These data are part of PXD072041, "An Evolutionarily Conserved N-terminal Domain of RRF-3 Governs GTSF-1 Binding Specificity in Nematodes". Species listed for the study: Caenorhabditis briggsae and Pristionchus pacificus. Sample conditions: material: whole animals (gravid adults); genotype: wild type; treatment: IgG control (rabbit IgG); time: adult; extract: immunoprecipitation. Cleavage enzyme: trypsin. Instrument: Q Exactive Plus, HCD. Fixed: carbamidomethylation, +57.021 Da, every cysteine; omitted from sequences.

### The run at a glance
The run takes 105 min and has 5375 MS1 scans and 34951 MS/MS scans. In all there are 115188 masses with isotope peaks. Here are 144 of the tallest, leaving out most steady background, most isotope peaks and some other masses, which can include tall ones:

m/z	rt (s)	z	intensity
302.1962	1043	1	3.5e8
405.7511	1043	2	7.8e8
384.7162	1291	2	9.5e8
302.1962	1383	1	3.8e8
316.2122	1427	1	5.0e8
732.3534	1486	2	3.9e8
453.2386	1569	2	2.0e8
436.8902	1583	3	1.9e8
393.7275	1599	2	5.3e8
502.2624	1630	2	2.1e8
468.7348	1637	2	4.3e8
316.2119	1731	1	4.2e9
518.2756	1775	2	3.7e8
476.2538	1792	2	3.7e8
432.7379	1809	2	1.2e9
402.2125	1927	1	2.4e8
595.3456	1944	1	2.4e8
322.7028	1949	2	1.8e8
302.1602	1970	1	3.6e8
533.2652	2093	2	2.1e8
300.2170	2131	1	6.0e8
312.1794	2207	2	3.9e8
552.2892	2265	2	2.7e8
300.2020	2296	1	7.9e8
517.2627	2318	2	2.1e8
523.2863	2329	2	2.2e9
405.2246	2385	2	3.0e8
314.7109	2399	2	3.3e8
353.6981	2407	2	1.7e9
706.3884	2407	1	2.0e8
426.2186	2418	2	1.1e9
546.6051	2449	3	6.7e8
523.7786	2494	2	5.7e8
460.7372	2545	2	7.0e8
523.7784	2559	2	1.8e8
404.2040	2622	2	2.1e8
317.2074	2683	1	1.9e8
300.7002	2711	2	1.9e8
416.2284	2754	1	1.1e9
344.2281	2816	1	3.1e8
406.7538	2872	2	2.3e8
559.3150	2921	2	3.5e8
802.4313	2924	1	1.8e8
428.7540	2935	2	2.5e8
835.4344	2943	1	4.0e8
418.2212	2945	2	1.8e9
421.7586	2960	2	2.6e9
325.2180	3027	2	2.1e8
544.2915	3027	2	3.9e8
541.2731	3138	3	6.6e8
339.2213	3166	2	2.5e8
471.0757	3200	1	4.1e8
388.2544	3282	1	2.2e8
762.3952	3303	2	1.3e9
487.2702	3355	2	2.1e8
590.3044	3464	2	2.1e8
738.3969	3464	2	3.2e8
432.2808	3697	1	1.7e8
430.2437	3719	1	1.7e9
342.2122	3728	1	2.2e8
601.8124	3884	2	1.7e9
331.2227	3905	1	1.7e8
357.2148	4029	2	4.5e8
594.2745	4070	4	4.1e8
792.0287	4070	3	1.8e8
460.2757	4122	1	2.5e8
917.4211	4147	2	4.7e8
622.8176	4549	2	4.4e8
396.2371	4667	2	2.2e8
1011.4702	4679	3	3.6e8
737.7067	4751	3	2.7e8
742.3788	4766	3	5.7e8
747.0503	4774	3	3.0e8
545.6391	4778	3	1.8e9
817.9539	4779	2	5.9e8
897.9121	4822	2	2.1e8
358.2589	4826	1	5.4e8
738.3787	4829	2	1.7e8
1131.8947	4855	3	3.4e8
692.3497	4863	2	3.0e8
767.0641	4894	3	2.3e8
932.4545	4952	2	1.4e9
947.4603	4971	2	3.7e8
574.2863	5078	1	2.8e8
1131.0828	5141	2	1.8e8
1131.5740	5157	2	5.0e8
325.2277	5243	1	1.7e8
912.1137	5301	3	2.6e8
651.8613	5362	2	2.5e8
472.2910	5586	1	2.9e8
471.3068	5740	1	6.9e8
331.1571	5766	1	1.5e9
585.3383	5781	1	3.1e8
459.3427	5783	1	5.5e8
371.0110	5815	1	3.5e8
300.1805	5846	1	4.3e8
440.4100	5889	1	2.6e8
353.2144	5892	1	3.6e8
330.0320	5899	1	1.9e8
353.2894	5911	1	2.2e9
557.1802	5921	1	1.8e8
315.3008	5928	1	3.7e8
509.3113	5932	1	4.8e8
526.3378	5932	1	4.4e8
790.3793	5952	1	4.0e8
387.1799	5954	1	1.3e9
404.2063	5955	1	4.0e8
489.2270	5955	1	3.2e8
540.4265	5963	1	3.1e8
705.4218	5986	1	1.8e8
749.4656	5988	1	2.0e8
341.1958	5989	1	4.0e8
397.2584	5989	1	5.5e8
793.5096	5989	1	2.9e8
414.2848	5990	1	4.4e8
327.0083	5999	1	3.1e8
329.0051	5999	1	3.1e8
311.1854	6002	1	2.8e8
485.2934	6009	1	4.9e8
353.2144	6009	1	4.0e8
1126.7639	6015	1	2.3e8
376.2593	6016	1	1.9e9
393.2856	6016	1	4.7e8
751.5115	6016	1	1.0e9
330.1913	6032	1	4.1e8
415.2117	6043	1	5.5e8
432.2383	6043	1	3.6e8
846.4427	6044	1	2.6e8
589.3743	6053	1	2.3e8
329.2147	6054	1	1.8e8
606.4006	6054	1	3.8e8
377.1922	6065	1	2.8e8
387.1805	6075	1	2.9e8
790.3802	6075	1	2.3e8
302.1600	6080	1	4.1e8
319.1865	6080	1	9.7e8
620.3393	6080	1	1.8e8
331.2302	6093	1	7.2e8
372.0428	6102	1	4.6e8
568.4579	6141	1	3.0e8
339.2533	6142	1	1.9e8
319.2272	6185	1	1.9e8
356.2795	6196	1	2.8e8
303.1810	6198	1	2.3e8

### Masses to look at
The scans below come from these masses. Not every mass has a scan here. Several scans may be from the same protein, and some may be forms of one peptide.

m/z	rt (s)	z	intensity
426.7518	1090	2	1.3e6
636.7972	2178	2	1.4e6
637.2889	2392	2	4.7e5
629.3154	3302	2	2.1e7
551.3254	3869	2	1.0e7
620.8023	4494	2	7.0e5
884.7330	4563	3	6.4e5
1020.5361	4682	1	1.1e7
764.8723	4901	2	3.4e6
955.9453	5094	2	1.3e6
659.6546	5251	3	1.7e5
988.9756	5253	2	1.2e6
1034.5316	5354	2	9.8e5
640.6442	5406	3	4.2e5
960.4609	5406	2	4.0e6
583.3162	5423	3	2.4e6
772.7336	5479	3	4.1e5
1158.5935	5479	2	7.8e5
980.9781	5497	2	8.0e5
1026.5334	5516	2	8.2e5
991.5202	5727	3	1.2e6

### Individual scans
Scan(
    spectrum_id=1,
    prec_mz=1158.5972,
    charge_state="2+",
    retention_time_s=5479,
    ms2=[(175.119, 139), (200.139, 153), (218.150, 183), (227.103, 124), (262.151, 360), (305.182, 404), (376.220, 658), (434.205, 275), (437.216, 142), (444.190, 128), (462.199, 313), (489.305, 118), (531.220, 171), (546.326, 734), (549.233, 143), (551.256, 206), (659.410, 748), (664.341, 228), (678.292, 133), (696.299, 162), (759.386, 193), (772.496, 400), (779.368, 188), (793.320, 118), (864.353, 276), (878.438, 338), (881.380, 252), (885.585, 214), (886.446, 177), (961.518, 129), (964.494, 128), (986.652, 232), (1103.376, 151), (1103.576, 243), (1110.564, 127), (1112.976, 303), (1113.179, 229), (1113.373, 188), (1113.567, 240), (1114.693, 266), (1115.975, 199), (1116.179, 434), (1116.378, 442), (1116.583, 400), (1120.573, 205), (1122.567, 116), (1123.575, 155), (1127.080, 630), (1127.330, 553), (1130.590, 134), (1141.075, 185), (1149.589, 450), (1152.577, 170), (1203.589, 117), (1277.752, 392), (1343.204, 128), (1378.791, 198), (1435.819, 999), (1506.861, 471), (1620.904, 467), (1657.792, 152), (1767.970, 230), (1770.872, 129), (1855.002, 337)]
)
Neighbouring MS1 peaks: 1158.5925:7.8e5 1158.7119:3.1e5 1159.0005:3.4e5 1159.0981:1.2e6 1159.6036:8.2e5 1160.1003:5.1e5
Marked peaks: y2 +AK = 218.15, y3 +S = 305.18, y4 +A = 376.22, y5 +I = 489.31, y6 +G = 546.33, y7 +L = 659.41, y8 +I = 772.50, y9 +L = 885.59, y11 +QT = 1114.69, y12 +Y = 1277.75, y13 +T = 1378.79, y14 +G = 1435.82, y15 +A = 1506.86, y16 +N = 1620.90, y17 +F = 1767.97, y18 +S = 1855.00, b5 = 462.20, b6 +S = 549.23, b7 +F = 696.30, b9 +NA = 881.38, b16 = 1657.79, b17 +L = 1770.87, y2-H2O = 200.14, b5-H2O = 444.19, b6-H2O = 531.22, b7-H2O = 678.29, b8-NH3 = 793.32, b9-NH3 = 864.35, a5 = 434.21, precursor-H2O 2+ = 1149.59
Interpretation: GPSGYSFNAGTYQTLILGIASAK, very high

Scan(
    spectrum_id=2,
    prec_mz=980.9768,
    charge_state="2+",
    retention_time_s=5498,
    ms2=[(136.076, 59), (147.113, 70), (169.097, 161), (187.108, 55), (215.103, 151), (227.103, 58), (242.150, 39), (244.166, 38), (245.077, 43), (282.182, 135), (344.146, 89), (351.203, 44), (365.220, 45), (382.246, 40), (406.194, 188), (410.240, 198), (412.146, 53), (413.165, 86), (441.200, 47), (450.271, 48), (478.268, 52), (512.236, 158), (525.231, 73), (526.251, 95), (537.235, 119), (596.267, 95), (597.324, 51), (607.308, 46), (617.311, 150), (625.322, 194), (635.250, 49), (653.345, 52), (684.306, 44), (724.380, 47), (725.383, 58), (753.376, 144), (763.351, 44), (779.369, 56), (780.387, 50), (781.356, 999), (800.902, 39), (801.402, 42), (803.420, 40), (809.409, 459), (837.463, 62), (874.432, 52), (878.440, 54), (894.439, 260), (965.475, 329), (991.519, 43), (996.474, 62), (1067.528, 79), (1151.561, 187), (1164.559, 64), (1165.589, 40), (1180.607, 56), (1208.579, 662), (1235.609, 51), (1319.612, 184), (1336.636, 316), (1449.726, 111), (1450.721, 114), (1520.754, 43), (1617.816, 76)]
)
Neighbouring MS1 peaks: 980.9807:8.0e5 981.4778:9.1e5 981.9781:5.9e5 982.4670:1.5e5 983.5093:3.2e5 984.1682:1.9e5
Marked peaks: y1 +K = 147.11, y4 +GSD = 406.19, y5 +M = 537.24, y6 +F = 684.31, y7 +P = 781.36, y8 +L = 894.44, y9 +A = 965.48, y10 +W = 1151.56, y11 +G = 1208.58, y12 +Q = 1336.64, y13 +L = 1449.73, y14 +A = 1520.75, y15 +P = 1617.82, y15 2+ = 809.41, b2 +VD = 215.10, b3 +E = 344.15, b4 +P = 441.20, b5 +A = 512.24, b6 +L = 625.32, b7 +Q = 753.38, b9 +GW = 996.47, b10 +A = 1067.53, b11 +L = 1180.61, y7-H2O = 763.35, y12-NH3 = 1319.61, y15-NH3 2+ = 800.90, b6-H2O = 607.31, a2 = 187.11, a6 = 597.32, a7 = 725.38, int PA = 169.10, int EP = 227.10, int LQ = 242.15, int DE = 245.08, int PAL = 282.18, int PALQ = 410.24, int DEPA = 413.17, int PFMGSD = 635.25, int PALQGW = 653.35, y15-NH3 2+ 13C = 801.40, y13 13C = 1450.72
Interpretation: VDEPALQGWALPFMGSDK, very high

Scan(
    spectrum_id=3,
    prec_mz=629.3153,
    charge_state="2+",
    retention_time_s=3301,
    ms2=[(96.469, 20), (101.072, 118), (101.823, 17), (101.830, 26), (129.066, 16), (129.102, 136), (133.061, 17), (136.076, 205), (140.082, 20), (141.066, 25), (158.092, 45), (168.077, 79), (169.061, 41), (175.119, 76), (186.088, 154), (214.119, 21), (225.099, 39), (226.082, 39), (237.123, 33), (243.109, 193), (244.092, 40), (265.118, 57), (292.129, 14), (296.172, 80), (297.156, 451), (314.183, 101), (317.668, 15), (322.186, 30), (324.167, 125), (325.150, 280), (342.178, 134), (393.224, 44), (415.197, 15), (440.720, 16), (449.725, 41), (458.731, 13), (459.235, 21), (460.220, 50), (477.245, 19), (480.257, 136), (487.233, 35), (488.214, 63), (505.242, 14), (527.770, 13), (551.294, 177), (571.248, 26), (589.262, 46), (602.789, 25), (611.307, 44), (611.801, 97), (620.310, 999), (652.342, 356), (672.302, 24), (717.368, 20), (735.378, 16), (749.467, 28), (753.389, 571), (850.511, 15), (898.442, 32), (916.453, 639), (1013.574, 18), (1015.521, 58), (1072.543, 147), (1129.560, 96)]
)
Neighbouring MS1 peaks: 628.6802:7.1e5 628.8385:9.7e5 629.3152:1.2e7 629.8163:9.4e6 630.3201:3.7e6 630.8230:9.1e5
Marked peaks: y1 +R = 175.12, y2 +F = 322.19, y3 +A = 393.22, y4 +S = 480.26, y5 +A = 551.29, y6 +T = 652.34, y7 +T = 753.39, y8 +Y = 916.45, y8 2+ = 458.73, y9 +V = 1015.52, y10 +G = 1072.54, y11 +G = 1129.56, b2 +QG = 186.09, b3 +G = 243.11, b4 +V = 342.18, b5 +Y = 505.24, y6-H2O 2+ = 317.67, y7-H2O = 735.38, y8-H2O = 898.44, y8-H2O 2+ = 449.73, y10-H2O 2+ = 527.77, b2-H2O = 168.08, b2-NH3 = 169.06, b3-H2O = 225.10, b3-NH3 = 226.08, b4-H2O = 324.17, b4-NH3 = 325.15, b5-H2O = 487.23, b5-NH3 = 488.21, b6-NH3 = 589.26, a1 = 101.07, a2 = 158.09, a4 = 314.18, a5 = 477.25, precursor-H2O 2+ = 620.31, int GGV = 214.12, int YT-CO = 237.12, int YT = 265.12, Y immonium = 136.08
Interpretation: QGGVYTTASAFR, very high

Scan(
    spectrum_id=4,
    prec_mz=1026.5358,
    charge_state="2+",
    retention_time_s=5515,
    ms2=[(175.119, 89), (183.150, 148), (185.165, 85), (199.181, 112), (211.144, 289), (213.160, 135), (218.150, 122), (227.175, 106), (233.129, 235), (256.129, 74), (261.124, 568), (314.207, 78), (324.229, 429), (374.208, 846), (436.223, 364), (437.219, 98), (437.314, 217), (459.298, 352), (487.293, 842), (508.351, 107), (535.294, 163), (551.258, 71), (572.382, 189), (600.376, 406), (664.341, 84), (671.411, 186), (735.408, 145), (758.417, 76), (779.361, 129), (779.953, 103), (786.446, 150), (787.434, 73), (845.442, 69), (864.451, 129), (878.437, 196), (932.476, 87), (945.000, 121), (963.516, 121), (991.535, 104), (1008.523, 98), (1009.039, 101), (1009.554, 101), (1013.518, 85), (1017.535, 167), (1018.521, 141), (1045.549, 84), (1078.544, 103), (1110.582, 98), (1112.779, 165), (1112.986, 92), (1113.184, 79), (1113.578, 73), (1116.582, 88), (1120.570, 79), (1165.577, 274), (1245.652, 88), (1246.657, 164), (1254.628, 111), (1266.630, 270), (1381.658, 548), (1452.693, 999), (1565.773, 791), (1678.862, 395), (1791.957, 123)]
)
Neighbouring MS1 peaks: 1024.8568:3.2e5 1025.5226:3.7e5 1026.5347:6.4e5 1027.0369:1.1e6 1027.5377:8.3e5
Marked peaks: y2 +AK = 218.15, y4 +SM = 436.22, y5 +V = 535.29, y7 +SL = 735.41, y8 +E = 864.45, y9 +V = 963.52, y10 +D = 1078.54, y11 +S = 1165.58, y12 +T = 1266.63, y13 +D = 1381.66, y14 +A = 1452.69, y15 +I = 1565.77, y16 +I = 1678.86, y17 +I = 1791.96, y18 2+ +P = 945.00, b2 +YP = 261.12, b3 +I = 374.21, b4 +I = 487.29, b5 +I = 600.38, b6 +A = 671.41, b7 +D = 786.45, a2 = 233.13, a4 = 459.30, a5 = 572.38, precursor-H2O 2+ = 1017.54, int PI-CO = 183.15, int LV-CO = 185.17, int II-CO = 199.18, int PI = 211.14, int LV = 213.16, int II = 227.18, int PII = 324.23, int PIII = 437.31, int PIIIA = 508.35
Interpretation: YPIIIADTSDVESLVSMAK, very high

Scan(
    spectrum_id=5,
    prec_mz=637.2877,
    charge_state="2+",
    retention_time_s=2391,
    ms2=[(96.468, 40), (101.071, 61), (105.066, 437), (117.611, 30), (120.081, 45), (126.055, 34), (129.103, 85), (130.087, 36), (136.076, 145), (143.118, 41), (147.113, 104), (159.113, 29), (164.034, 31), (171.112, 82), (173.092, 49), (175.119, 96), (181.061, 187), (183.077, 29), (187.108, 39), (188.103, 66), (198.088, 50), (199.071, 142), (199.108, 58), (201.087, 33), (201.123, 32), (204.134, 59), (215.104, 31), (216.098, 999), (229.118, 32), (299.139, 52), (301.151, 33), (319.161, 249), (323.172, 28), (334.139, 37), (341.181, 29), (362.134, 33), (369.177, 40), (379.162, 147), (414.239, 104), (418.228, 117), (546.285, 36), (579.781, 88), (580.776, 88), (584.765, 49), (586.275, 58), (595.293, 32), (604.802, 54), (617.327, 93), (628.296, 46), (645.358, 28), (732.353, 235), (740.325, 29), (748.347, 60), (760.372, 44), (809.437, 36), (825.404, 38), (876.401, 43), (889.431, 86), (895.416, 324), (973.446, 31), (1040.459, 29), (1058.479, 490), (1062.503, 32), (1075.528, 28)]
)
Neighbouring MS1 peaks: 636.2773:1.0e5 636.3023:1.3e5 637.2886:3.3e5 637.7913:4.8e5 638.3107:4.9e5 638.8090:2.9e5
Marked peaks: y1 +K = 147.11, y2 +G = 204.13, y3 +N(deam) = 319.16, y4 +V = 418.23, y5 +Q = 546.29, y6 +A = 617.33, y7 +D = 732.35, y8 +Y = 895.42, y9 +Y = 1058.48, b2 +SQ = 216.10, b3 +Y = 379.16, y1-H2O = 129.10, y1-NH3 = 130.09, y2-NH3 = 187.11, y3-H2O = 301.15, y9-H2O = 1040.46, y10-H2O 2+ = 584.77, b2-H2O = 198.09, b2-NH3 = 199.07, b3-NH3 = 362.13, a2 = 188.10, int VN(deam) = 215.10, Q immonium = 101.07, Y immonium = 136.08
Interpretation: SQYYDAQVN(deam)GK, very high

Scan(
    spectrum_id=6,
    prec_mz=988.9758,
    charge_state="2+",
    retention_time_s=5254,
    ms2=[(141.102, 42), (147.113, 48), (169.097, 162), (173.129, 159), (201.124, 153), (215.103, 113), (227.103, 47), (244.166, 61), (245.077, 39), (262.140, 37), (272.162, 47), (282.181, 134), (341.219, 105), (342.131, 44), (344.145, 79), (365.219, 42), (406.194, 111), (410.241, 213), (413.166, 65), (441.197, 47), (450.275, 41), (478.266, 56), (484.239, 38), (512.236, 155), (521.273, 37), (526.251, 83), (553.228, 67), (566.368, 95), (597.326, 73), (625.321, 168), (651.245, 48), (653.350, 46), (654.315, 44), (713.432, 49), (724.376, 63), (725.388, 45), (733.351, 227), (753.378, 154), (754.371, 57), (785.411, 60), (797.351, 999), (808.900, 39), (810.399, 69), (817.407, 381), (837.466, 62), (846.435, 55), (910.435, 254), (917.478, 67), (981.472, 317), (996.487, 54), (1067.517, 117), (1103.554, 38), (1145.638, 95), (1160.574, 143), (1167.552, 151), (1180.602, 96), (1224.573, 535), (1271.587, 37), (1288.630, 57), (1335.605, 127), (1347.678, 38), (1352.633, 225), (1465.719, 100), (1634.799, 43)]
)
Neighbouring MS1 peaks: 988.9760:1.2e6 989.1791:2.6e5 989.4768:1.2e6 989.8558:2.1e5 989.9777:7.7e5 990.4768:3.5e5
Against scan 2, the neutral mass is about 16.00 Da heavier. Recurring here: that scan's b5, b6, b7, b9, b10, b11, y1 and y4. Moved by the same mass: that scan's y5 to 553.23, y7 to 797.35, y8 to 910.44, y9 to 981.47, y10 to 1167.55.
Marked peaks: y1 +K = 147.11, y2 +D = 262.14, y4 +GS = 406.19, y5 +M(ox) = 553.23, y7 +PF = 797.35, y8 +L = 910.44, y9 +A = 981.47, y10 +W = 1167.55, y11 +G = 1224.57, y12 +Q = 1352.63, y13 +L = 1465.72, y15 2+ +PA = 817.41, b2 +VD = 215.10, b3 +E = 344.15, b4 +P = 441.20, b5 +A = 512.24, b6 +L = 625.32, b7 +Q = 753.38, b8 +G = 810.40, b9 +W = 996.49, b10 +A = 1067.52, b11 +L = 1180.60, y7-CH4SO = 733.35, y8-CH4SO = 846.44, y9-CH4SO = 917.48, y10-CH4SO = 1103.55, y11-CH4SO = 1160.57, y12-CH4SO = 1288.63, y12-NH3 = 1335.61, y15-CH4SO 2+ = 785.41, y15-NH3 2+ = 808.90, a5 = 484.24, a6 = 597.33, a7 = 725.39, int PA-CO = 141.10, int PA = 169.10, int EP = 227.10, int DE = 245.08, int PAL = 282.18, int DEP = 342.13, int PALQ = 410.24, int DEPA = 413.17, int PFM(ox)GSD = 651.25
Interpretation: VDEPALQGWALPFM(ox)GSDK, very high

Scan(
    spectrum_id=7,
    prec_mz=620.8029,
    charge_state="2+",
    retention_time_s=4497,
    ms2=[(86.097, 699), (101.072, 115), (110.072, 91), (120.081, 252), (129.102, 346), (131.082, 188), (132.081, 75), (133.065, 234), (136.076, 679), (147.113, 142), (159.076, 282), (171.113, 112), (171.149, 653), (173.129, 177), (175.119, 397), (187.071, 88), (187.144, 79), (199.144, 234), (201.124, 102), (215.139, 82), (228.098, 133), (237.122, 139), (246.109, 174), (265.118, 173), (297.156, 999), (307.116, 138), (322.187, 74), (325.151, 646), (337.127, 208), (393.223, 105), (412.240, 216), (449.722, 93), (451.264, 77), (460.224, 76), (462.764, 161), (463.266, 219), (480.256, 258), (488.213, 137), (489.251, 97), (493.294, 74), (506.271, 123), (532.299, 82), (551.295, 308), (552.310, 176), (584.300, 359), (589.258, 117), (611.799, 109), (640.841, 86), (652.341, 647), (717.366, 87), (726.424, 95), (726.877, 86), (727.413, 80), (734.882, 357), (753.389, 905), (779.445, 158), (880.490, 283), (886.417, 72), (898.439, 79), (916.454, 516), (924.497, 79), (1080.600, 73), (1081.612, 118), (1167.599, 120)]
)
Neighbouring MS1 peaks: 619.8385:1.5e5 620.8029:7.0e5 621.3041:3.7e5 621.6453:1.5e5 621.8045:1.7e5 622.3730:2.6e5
Against scan 3, the neutral mass is about 17.02 Da lighter. The peaks in common include that scan's y1, y2, y3, y4, y5, y6, y7 and y8. Shifted by that mass: scan 3's b4 to 325.15, b5 to 488.21.
Marked peaks: y1 +R = 175.12, y2 +F = 322.19, y3 +A = 393.22, y4 +S = 480.26, y5 +A = 551.30, y6 +T = 652.34, y7 +T = 753.39, y8 +Y = 916.45, b4 = 325.15, b5 +Y = 488.21, b6 +T = 589.26, y8-H2O = 898.44, y8-H2O 2+ = 449.72, a4 = 297.16, precursor-H2O 2+ = 611.80, Q immonium = 101.07, F immonium = 120.08, Y immonium = 136.08
Interpretation: (pyro)-QGGVYTTASAFR, very high
Apparently also in the isolation window: SASLTNLTYIR (2+), giving b2 = 159.08, b3 = 246.11, y3 = 451.26, y4 = 552.31, y6 = 779.45, y7 = 880.49, y9 = 1080.60

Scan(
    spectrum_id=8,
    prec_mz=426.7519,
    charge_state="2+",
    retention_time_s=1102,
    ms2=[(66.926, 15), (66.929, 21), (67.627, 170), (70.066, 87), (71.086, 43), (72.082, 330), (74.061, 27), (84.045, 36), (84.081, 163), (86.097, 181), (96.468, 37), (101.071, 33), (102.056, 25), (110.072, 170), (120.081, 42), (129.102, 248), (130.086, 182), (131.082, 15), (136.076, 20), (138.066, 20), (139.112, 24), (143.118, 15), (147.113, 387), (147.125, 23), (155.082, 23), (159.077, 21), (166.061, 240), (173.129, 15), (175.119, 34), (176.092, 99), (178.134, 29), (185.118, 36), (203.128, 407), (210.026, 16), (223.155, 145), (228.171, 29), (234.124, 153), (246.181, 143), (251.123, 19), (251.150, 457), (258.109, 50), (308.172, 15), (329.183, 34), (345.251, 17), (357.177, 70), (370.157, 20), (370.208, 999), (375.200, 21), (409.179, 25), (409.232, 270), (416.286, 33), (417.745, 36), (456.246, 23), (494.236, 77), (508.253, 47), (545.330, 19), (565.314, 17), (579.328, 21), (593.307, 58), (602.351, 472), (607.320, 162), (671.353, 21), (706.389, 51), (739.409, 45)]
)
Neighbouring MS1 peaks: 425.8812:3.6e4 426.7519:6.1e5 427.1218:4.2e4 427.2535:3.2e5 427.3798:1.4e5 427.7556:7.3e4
Marked peaks: y1 +K = 147.11, y2 +V = 246.18, y3 +V = 345.25, y4 +A = 416.29, y5 +E = 545.33, y6 +G = 602.35, y7 +H = 739.41, y7 2+ = 370.21, b2 +LH = 251.15, b3 +G = 308.17, b5 +EA = 508.25, b6 +V = 607.32, b7 +V = 706.39, y1-H2O = 129.10, y1-NH3 = 130.09, y2-H2O = 228.17, a2 = 223.16, a6 = 579.33, precursor-H2O 2+ = 417.75, int GEA = 258.11, int GEAV = 357.18, V immonium = 72.08, E-H2O immonium = 84.05, K-NH3 immonium = 84.08, L/I immonium = 86.10, E immonium = 102.06, H immonium = 110.07
Interpretation: LHGEAVVK, very high

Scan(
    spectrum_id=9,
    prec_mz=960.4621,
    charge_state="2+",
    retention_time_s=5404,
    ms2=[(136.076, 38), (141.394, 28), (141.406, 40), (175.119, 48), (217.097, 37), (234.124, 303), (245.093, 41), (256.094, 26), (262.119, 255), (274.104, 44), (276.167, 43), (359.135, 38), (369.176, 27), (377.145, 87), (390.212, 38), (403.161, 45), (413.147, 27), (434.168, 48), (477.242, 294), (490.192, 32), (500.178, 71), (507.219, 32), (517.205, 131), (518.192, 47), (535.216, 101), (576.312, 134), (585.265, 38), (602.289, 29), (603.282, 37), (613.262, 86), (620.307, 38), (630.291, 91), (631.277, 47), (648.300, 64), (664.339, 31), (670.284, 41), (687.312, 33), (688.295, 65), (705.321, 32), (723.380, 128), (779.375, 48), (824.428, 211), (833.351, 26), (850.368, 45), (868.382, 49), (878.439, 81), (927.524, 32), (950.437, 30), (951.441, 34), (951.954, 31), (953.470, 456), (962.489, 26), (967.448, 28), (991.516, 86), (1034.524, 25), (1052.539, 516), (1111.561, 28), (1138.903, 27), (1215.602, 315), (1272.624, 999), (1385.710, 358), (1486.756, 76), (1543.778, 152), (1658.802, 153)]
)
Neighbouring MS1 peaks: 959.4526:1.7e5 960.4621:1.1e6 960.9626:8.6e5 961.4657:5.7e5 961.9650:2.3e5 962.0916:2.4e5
Marked peaks: y1 +R = 175.12, y2 +T = 276.17, y3 +N = 390.21, y4 +S = 477.24, y5 +V = 576.31, y6 +F = 723.38, y7 +T = 824.43, y8 +E = 953.47, y9 +V = 1052.54, y10 +Y = 1215.60, y11 +G = 1272.62, y12 +L = 1385.71, y13 +T = 1486.76, y14 +G = 1543.78, y15 +D = 1658.80, b2 +NF = 262.12, b3 +D = 377.15, b4 +G = 434.17, b5 +T = 535.22, b6 +L = 648.30, b7 +G = 705.32, b8 +Y = 868.38, b9 +V = 967.45, y9-H2O = 1034.52, b2-NH3 = 245.09, b3-H2O = 359.14, b5-H2O = 517.21, b5-NH3 = 518.19, b6-H2O = 630.29, b6-NH3 = 631.28, b7-H2O = 687.31, b7-NH3 = 688.30, b8-H2O = 850.37, a2 = 234.12, a5 = 507.22, a6 = 620.31, precursor-NH3 2+ = 951.95, int DGT-H2O = 256.09, int DGT = 274.10, Y immonium = 136.08
Interpretation: NFDGTLGYVETFVSNTR, very high

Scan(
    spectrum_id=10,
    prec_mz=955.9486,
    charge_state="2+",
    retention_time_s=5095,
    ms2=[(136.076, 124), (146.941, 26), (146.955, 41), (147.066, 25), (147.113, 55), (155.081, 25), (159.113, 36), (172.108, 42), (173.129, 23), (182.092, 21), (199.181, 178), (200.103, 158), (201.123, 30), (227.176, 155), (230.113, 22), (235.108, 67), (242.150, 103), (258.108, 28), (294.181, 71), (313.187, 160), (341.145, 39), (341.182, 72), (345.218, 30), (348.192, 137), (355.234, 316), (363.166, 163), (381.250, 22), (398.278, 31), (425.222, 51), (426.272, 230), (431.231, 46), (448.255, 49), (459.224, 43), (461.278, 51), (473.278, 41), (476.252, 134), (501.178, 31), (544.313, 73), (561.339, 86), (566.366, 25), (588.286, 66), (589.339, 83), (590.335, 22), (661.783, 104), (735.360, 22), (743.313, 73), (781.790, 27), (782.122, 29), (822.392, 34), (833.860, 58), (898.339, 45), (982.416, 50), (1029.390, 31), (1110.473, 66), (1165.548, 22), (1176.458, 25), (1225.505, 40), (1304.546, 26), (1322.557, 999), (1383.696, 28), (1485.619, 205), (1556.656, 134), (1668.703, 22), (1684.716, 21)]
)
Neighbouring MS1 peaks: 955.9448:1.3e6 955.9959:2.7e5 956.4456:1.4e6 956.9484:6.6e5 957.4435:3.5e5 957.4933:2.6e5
Marked peaks: y1 +K = 147.11, y2 +F = 294.18, y3 +M = 425.22, y4 +Y = 588.29, y5 +F = 735.36, y6 +S = 822.39, y7 +C = 982.42, y8 +Q = 1110.47, y9 +D = 1225.51, y10 +P = 1322.56, y10 2+ = 661.78, y11 +Y = 1485.62, y11 2+ = 743.31, y12 +A = 1556.66, y13 +Q = 1684.72, b2 +IL = 227.18, b3 +Q = 355.23, b4 +A = 426.27, b5 +Y = 589.34, y10-H2O = 1304.55, y13-H2O 2+ = 833.86, a2 = 199.18, a4 = 398.28, a5 = 561.34, int QA-CO = 172.11, int QA = 200.10, int AY = 235.11, int LQ = 242.15, int LQA = 313.19, int PDQ = 341.15, int QAY = 363.17, int LQAY = 476.25, int PDQC = 501.18, Y immonium = 136.08
Interpretation: ILQAYPDQCSFYMFK, very high

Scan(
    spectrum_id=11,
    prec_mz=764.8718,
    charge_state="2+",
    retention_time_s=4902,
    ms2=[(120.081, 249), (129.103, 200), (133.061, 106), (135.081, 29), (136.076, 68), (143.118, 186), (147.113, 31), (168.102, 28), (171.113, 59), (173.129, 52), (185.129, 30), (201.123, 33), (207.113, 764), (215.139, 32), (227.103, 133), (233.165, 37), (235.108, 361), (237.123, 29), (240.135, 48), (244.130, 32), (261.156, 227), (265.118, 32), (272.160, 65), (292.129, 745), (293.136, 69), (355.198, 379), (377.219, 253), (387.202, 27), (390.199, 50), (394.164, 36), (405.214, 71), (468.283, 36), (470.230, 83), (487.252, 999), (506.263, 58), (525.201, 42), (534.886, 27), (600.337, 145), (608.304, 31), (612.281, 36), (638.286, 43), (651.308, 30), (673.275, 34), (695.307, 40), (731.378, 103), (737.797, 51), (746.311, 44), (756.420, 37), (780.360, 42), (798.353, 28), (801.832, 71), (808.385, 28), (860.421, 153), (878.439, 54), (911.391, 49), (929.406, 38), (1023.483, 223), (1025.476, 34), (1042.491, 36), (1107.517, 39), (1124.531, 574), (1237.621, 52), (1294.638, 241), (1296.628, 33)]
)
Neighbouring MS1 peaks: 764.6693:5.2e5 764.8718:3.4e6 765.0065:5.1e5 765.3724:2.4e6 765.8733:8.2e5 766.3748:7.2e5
Marked peaks: y1 +N = 133.06, y2 +K = 261.16, y3 +E = 390.20, y4 +P = 487.25, y5 +L = 600.34, y6 +M = 731.38, y7 +E = 860.42, y8 +Y = 1023.48, y9 +T = 1124.53, y10 +I = 1237.62, y11 +G = 1294.64, b2 +SF = 235.11, b3 +G = 292.13, b4 +I = 405.21, b5 +T = 506.26, b8 +YEM = 929.41, b9 +L = 1042.49, y2-NH3 = 244.13, y4-NH3 = 470.23, b4-H2O = 387.20, b7-H2O = 780.36, b8-H2O = 911.39, a2 = 207.11, a4 = 377.22, int GI-CO = 143.12, int GI = 171.11, int IT = 215.14, int PE = 227.10, int TY-CO = 237.12, int TY = 265.12, int GIT = 272.16, int PEK = 355.20, int TYE = 394.16, int LPEK = 468.28, int TYEM = 525.20, F immonium = 120.08, Y immonium = 136.08
Interpretation: SFGITYEMLPEKN, very high

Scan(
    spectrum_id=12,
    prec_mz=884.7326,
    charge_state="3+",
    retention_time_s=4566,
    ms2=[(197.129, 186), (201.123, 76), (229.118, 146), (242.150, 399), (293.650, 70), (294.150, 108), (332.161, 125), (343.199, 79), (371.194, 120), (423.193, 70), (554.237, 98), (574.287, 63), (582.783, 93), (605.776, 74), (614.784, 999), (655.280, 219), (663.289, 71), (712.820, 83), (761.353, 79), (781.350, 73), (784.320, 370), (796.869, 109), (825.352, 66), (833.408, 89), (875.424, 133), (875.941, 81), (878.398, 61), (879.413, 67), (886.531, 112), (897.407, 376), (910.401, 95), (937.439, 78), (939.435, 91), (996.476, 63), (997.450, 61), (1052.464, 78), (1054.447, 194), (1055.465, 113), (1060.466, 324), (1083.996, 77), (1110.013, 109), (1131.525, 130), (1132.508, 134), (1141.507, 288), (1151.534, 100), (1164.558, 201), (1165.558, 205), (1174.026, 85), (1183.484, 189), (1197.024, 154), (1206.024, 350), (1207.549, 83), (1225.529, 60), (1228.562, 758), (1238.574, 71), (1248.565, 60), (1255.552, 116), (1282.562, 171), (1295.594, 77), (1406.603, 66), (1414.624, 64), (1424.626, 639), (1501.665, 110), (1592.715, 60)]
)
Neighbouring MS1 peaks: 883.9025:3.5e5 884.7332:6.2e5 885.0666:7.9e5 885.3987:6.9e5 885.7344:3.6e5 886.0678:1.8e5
Marked peaks: y2 +M(ox)K = 294.15, y3 +E = 423.19, y4 +M = 554.24, y5 +T = 655.28, y6 +E = 784.32, y7 +L = 897.41, y8 +Y = 1060.47, y9 +A = 1131.53, y10 +P = 1228.56, y10 2+ = 614.78, y12 +GE = 1414.62, y13 +S = 1501.67, y19 2+ = 1055.47, y20 2+ +G = 1084.00, y21 2+ +N(deam) = 1141.51, y22 2+ +E = 1206.02, y23 2+ +V = 1255.55, b3 +AAV = 242.15, b4 +E = 371.19, b10 = 937.44, b11 +D = 1052.46, b12 +V = 1151.53, b13 +S = 1238.57, b14 +G = 1295.59, b15 +E = 1424.63, b15 2+ = 712.82, b16 2+ +P = 761.35, b17 +A = 1592.72, b17 2+ = 796.87, b18 2+ +Y = 878.40, y7-CH4SO = 833.41, y7-H2O = 879.41, y8-CH4SO = 996.48, y10-CH4SO = 1164.56, y10-CH4SO 2+ = 582.78, y10-H2O 2+ = 605.78, y21-H2O 2+ = 1132.51, y22-CH4SO 2+ = 1174.03, y22-H2O 2+ = 1197.02, y24-NH3 2+ = 1282.56, b15-H2O = 1406.60, a4 = 343.20, int VE-CO = 201.12, int VE = 229.12, int PAY = 332.16, int PAYLE = 574.29, y10-CH4SO 13C = 1165.56
Interpretation: AAVEN(deam)GASHVDVSGEPAYLETMEM(ox)K, very high

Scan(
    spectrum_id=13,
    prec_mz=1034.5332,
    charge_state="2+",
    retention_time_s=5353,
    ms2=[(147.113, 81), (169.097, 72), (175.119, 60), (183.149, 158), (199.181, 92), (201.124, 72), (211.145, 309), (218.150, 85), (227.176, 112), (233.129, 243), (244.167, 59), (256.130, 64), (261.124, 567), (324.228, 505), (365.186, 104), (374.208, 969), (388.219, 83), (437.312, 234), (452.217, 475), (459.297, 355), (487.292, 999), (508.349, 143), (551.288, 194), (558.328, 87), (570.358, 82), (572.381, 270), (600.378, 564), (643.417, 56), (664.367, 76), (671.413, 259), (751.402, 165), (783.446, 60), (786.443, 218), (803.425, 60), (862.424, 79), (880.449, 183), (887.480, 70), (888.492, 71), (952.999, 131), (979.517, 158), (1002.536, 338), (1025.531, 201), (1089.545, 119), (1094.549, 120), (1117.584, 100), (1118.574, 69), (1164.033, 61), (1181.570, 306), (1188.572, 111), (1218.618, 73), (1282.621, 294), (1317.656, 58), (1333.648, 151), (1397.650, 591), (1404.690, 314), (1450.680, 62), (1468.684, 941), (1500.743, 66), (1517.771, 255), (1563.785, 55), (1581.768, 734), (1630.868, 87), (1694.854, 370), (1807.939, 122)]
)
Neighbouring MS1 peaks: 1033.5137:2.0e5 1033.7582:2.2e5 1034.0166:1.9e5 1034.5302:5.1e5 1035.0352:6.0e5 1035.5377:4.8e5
Against scan 4, this peptide measures about 15.99 Da heavier. Recurring here: that scan's b2, b3, b4, b5, b6, b7 and y2. Moved by the same mass: scan 4's y4 to 452.22, y5 to 551.29, y7 to 751.40, y8 to 880.45, y9 to 979.52.
Marked peaks: y1 +K = 147.11, y2 +A = 218.15, y3 +M(ox) = 365.19, y4 +S = 452.22, y5 +V = 551.29, y6 +L = 664.37, y7 +S = 751.40, y8 +E = 880.45, y9 +V = 979.52, y10 +D = 1094.55, y11 +S = 1181.57, y12 +T = 1282.62, y13 +D = 1397.65, y14 +A = 1468.68, y15 +I = 1581.77, y16 +I = 1694.85, y17 +I = 1807.94, y18 2+ +P = 953.00, b2 +YP = 261.12, b3 +I = 374.21, b4 +I = 487.29, b5 +I = 600.38, b6 +A = 671.41, b7 +D = 786.44, b8 +T = 887.48, b10 +SD = 1089.55, b12 +VE = 1317.66, b13 +S = 1404.69, b14 +L = 1517.77, y2-NH3 = 201.12, y4-CH4SO = 388.22, y12-CH4SO = 1218.62, y13-CH4SO = 1333.65, y14-H2O = 1450.68, a2 = 233.13, a4 = 459.30, a5 = 572.38, a6 = 643.42, precursor-CH4SO 2+ = 1002.54, precursor-H2O 2+ = 1025.53, int PI-CO = 183.15, int II-CO = 199.18, int PI = 211.15, int II = 227.18, int PII = 324.23, int PIII = 437.31, int PIIIA = 508.35
Interpretation: YPIIIADTSDVESLVSM(ox)AK, very high

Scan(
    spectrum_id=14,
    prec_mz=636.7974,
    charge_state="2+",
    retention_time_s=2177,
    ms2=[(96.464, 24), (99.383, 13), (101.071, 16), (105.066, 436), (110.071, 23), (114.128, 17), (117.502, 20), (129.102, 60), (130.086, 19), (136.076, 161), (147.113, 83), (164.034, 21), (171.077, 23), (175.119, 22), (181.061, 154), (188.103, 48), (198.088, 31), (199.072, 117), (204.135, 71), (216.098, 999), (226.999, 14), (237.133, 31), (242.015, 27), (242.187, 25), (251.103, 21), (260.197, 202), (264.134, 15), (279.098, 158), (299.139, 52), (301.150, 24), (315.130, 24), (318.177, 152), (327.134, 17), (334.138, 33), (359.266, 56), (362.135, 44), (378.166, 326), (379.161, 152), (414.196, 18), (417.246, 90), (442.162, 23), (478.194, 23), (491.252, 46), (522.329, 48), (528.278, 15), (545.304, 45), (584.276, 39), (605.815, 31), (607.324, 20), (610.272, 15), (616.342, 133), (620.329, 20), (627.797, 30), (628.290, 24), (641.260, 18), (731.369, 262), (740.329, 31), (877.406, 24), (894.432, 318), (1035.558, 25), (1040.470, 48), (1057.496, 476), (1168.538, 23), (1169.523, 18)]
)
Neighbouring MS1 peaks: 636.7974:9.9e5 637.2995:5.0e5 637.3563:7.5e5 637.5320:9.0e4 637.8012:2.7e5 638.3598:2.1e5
Relative to scan 5, this peptide measures about 0.98 Da lighter. The peaks in common include scan 5's b2, b3, y1 and y2. Shifted by that mass: that scan's y3 to 318.18, y4 to 417.25, y5 to 545.30, y6 to 616.34, y7 to 731.37.
Marked peaks: y1 +K = 147.11, y2 +G = 204.14, y3 +N = 318.18, y4 +V = 417.25, y5 +Q = 545.30, y6 +A = 616.34, y7 +D = 731.37, y8 +Y = 894.43, y9 +Y = 1057.50, b2 +SQ = 216.10, b3 +Y = 379.16, y1-H2O = 129.10, y1-NH3 = 130.09, y3-NH3 = 301.15, y5-NH3 = 528.28, y8-NH3 = 877.41, y9-NH3 = 1040.47, y10-NH3 = 1168.54, y10-H2O 2+ = 584.28, b2-H2O = 198.09, b2-NH3 = 199.07, b3-NH3 = 362.14, a2 = 188.10, precursor-H2O 2+ = 627.80, precursor-NH3 2+ = 628.29, int YD-CO = 251.10, int YD = 279.10, int YY-CO = 299.14, int DAQ = 315.13, int YY = 327.13, int DAQV = 414.20, int YYD = 442.16, int YDAQ = 478.19, Q immonium = 101.07, Y immonium = 136.08
Interpretation: SQYYDAQVNGK, very high

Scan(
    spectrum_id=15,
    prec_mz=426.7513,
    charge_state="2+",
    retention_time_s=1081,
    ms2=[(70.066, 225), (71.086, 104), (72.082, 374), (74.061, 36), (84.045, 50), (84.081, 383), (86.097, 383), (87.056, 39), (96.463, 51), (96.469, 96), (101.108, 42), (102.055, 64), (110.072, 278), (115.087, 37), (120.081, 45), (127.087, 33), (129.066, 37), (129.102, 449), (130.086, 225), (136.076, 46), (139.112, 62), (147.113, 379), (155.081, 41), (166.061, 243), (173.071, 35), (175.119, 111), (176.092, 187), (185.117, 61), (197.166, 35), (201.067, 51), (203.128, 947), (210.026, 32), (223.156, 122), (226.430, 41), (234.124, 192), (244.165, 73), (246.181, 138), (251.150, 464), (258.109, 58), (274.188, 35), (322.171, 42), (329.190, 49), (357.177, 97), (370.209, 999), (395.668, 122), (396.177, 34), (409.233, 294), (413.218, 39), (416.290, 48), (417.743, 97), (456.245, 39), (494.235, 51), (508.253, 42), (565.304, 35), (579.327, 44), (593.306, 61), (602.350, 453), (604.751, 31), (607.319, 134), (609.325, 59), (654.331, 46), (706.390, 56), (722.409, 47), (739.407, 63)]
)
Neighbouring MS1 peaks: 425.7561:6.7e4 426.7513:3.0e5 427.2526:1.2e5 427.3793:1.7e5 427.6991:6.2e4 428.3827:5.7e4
The same precursor as scan 8 and at about the same time. The peaks in common include that scan's b6, b7, y1, y2, y4, y6, y7 and y7 2+.
Marked peaks: y1 +K = 147.11, y2 +V = 246.18, y4 +AV = 416.29, y6 +GE = 602.35, y7 +H = 739.41, y7 2+ = 370.21, b2 +LH = 251.15, b5 +GEA = 508.25, b6 +V = 607.32, b7 +V = 706.39, y1-H2O = 129.10, y1-NH3 = 130.09, a2 = 223.16, a6 = 579.33, precursor-H2O 2+ = 417.74, int GEA = 258.11, int GEAV = 357.18, V immonium = 72.08, E-H2O immonium = 84.05, K-NH3 immonium = 84.08, L/I immonium = 86.10, K immonium = 101.11, E immonium = 102.06, H immonium = 110.07
Interpretation: LHGEAVVK, very high

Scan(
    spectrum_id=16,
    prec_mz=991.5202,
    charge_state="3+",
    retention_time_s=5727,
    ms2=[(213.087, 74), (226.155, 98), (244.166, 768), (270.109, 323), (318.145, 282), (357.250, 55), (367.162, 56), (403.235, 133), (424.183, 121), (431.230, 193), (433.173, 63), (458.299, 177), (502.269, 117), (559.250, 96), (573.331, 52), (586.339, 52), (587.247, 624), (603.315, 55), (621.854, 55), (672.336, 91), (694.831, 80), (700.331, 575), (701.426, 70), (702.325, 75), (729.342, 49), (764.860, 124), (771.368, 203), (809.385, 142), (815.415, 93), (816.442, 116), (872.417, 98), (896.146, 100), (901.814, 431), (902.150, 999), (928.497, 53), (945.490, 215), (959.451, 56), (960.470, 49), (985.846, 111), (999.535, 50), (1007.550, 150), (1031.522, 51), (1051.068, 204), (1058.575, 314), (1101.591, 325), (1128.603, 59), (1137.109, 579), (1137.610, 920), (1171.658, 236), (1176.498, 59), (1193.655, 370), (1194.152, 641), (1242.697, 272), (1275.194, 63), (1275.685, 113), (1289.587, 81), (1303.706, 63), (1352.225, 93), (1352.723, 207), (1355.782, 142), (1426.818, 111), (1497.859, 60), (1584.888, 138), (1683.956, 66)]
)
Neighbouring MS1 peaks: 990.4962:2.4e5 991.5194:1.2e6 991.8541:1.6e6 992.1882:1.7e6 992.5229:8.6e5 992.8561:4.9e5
Marked peaks: y2 +PK = 244.17, y3 +L = 357.25, y4 +T = 458.30, y5 +D = 573.33, y6 +K = 701.43, y7 +D = 816.44, y8 +E = 945.49, y9 +L = 1058.58, y10 +I = 1171.66, y10 2+ = 586.34, y11 +A = 1242.70, y11 2+ = 621.85, y12 +L = 1355.78, y13 +A = 1426.82, y14 +A = 1497.86, y15 +S = 1584.89, y16 +V = 1683.96, y19 2+ +GCI = 1007.55, y20 2+ +S = 1051.07, y21 2+ +T = 1101.59, y22 2+ +A = 1137.11, y23 2+ +I = 1193.66, y24 2+ +Y = 1275.19, y26 2+ +PG = 1352.23, y26 3+ = 901.81, b3 +GPD = 270.11, b4 +P = 367.16, b5 +G = 424.18, b6 +Y = 587.25, b7 +I = 700.33, b8 +A = 771.37, b9 +T = 872.42, b10 +S = 959.45, b12 +GC = 1176.50, b13 +I = 1289.59, y2-H2O = 226.16, y22-NH3 2+ = 1128.60, a6 = 559.25, a7 = 672.34, precursor-NH3 3+ = 985.85, int PD = 213.09, int PGY = 318.15, int PGYI = 431.23, int DPGY = 433.17, int PGYIA = 502.27, int PGYIAT = 603.32, y26 3+ 13C = 902.15, y22 2+ 13C = 1137.61, y23 2+ 13C = 1194.15, y24 2+ 13C = 1275.69, y26 2+ 13C = 1352.72
Interpretation: GPDPGYIATSGCIVSAALAILEDKDTLPK, high

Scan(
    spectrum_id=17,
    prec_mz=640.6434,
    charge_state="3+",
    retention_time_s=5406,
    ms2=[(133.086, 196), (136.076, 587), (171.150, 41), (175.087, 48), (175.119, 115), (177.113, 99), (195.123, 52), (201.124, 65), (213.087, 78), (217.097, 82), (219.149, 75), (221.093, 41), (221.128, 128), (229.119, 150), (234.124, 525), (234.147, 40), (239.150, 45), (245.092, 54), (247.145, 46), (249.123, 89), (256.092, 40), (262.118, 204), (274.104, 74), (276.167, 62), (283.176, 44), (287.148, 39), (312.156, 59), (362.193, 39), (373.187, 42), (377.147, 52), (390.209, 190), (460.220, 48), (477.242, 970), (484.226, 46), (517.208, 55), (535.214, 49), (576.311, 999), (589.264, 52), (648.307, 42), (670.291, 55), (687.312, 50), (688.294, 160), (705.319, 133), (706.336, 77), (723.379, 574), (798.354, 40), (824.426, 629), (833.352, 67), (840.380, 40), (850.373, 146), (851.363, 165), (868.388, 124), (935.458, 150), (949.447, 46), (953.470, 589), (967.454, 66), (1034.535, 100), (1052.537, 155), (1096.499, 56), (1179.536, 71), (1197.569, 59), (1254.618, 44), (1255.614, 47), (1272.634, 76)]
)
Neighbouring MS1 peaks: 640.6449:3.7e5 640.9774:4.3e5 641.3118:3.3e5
The same neutral mass as scan 9, in a different charge state and at about the same time. The peaks in common include scan 9's y3, y4, y5, y6, y7, y8, y9 and y11.
Marked peaks: y1 +R = 175.12, y2 +T = 276.17, y3 +N = 390.21, y4 +S = 477.24, y5 +V = 576.31, y6 +F = 723.38, y6 2+ = 362.19, y7 +T = 824.43, y8 +E = 953.47, y9 +V = 1052.54, y11 +GY = 1272.63, b2 +NF = 262.12, b3 +D = 377.15, b5 +GT = 535.21, b7 +LG = 705.32, b8 +Y = 868.39, b9 +V = 967.45, b10 +E = 1096.50, y3-NH3 = 373.19, y4-NH3 = 460.22, y8-H2O = 935.46, y9-H2O = 1034.54, y11-H2O = 1254.62, b2-NH3 = 245.09, b5-H2O = 517.21, b7-H2O = 687.31, b7-NH3 = 688.29, b8-H2O = 850.37, b8-NH3 = 851.36, b9-H2O = 949.45, b11-H2O = 1179.54, a2 = 234.12, int VE-CO = 201.12, int FV-CO = 219.15, int GY = 221.09, int TF-CO = 221.13, int VE = 229.12, int FV = 247.15, int TF = 249.12, int DGT-H2O = 256.09, int DGT = 274.10, Y immonium = 136.08, y11-H2O 13C = 1255.61
Interpretation: NFDGTLGYVETFVSNTR, very high

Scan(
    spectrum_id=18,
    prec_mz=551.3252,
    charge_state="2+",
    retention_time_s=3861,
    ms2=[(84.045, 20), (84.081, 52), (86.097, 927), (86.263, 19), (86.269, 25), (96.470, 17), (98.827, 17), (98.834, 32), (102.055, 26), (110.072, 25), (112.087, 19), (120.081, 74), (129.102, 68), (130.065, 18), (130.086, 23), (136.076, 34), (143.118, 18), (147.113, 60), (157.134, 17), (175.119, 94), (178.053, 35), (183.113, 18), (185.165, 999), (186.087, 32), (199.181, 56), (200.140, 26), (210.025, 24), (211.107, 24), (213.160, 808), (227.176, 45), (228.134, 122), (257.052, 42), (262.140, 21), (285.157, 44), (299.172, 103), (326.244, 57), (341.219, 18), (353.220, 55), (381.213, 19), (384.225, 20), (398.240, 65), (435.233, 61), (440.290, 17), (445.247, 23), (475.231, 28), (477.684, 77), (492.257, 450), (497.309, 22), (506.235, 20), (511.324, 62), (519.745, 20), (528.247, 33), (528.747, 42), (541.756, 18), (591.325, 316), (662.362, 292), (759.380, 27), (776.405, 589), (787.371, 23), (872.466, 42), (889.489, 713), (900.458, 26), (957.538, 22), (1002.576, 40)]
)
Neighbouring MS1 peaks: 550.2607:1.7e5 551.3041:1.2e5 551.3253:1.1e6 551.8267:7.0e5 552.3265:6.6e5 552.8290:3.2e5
Marked peaks: y1 +R = 175.12, y3 +PY = 435.23, y4 +G = 492.26, y5 +V = 591.33, y6 +A = 662.36, y7 +N = 776.41, y8 +I = 889.49, y8 2+ = 445.25, y9 +I = 1002.58, b2 +VI = 213.16, b3 +I = 326.24, b4 +N = 440.29, b5 +A = 511.32, y4-NH3 = 475.23, y7-NH3 = 759.38, y8-NH3 = 872.47, a2 = 185.17, int NA = 186.09, int II-CO = 199.18, int IN-CO = 200.14, int II = 227.18, int IN = 228.13, int NAV = 285.16, int INA = 299.17, int IIN = 341.22, int INAV = 398.24, L/I immonium = 86.10, R-NH3 immonium = 112.09, Y immonium = 136.08
Interpretation: VIINAVGPYR, very high

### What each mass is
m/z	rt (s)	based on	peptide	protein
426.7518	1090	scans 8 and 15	LHGEAVVK	Sacchrp_dh_NADP domain-containing protein (A0A2A6CRN5)
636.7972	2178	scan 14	SQYYDAQVNGK	Sacchrp_dh_NADP domain-containing protein (A0A2A6CRN5)
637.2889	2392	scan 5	SQYYDAQVN(deam)GK	Sacchrp_dh_NADP domain-containing protein (A0A2A6CRN5)
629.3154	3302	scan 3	QGGVYTTASAFR	Sacchrp_dh_NADP domain-containing protein (A0A2A6CRN5)
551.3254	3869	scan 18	VIINAVGPYR	Sacchrp_dh_NADP domain-containing protein (A0A2A6CRN5)
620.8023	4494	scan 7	(pyro)-QGGVYTTASAFR	Sacchrp_dh_NADP domain-containing protein (A0A2A6CRN5)
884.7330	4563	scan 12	AAVEN(deam)GASHVDVSGEPAYLETMEM(ox)K	Sacchrp_dh_NADP domain-containing protein (A0A2A6CRN5)
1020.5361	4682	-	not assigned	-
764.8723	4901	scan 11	SFGITYEMLPEKN	Sacchrp_dh_NADP domain-containing protein (A0A2A6CRN5)
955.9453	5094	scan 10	ILQAYPDQCSFYMFK	Sacchrp_dh_NADP domain-containing protein (A0A2A6CRN5)
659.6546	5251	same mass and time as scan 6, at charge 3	VDEPALQGWALPFM(ox)GSDK	Sacchrp_dh_NADP domain-containing protein (A0A2A6CRN5)
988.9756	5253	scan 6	VDEPALQGWALPFM(ox)GSDK	Sacchrp_dh_NADP domain-containing protein (A0A2A6CRN5)
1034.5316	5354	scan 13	YPIIIADTSDVESLVSM(ox)AK	Sacchrp_dh_NADP domain-containing protein (A0A2A6CRN5)
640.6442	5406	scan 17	NFDGTLGYVETFVSNTR	Sacchrp_dh_NADP domain-containing protein (A0A2A6CRN5)
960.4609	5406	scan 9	NFDGTLGYVETFVSNTR	Sacchrp_dh_NADP domain-containing protein (A0A2A6CRN5)
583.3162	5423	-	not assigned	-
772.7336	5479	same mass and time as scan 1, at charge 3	GPSGYSFNAGTYQTLILGIASAK	Sacchrp_dh_NADP domain-containing protein (A0A2A6CRN5)
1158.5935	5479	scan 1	GPSGYSFNAGTYQTLILGIASAK	Sacchrp_dh_NADP domain-containing protein (A0A2A6CRN5)
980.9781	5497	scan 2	VDEPALQGWALPFMGSDK	Sacchrp_dh_NADP domain-containing protein (A0A2A6CRN5)
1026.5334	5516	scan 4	YPIIIADTSDVESLVSMAK	Sacchrp_dh_NADP domain-containing protein (A0A2A6CRN5)
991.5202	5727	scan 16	GPDPGYIATSGCIVSAALAILEDKDTLPK	Sacchrp_dh_NADP domain-containing protein (A0A2A6CRN5)

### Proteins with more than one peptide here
- Scans 1, 2, 3, 4, 5, 6, 7, 8, 9, 10, 11, 12, 13, 14, 15, 16, 17 and 18: 12 peptides of Sacchrp_dh_NADP domain-containing protein (WBGene00205775, A0A2A6CRN5, Pristionchus pacificus). These scans cover residues 80-98, 102-144, 177-216, 248-265, 271-281, 320-334, 378-418 and 428-440 of its 440 residues.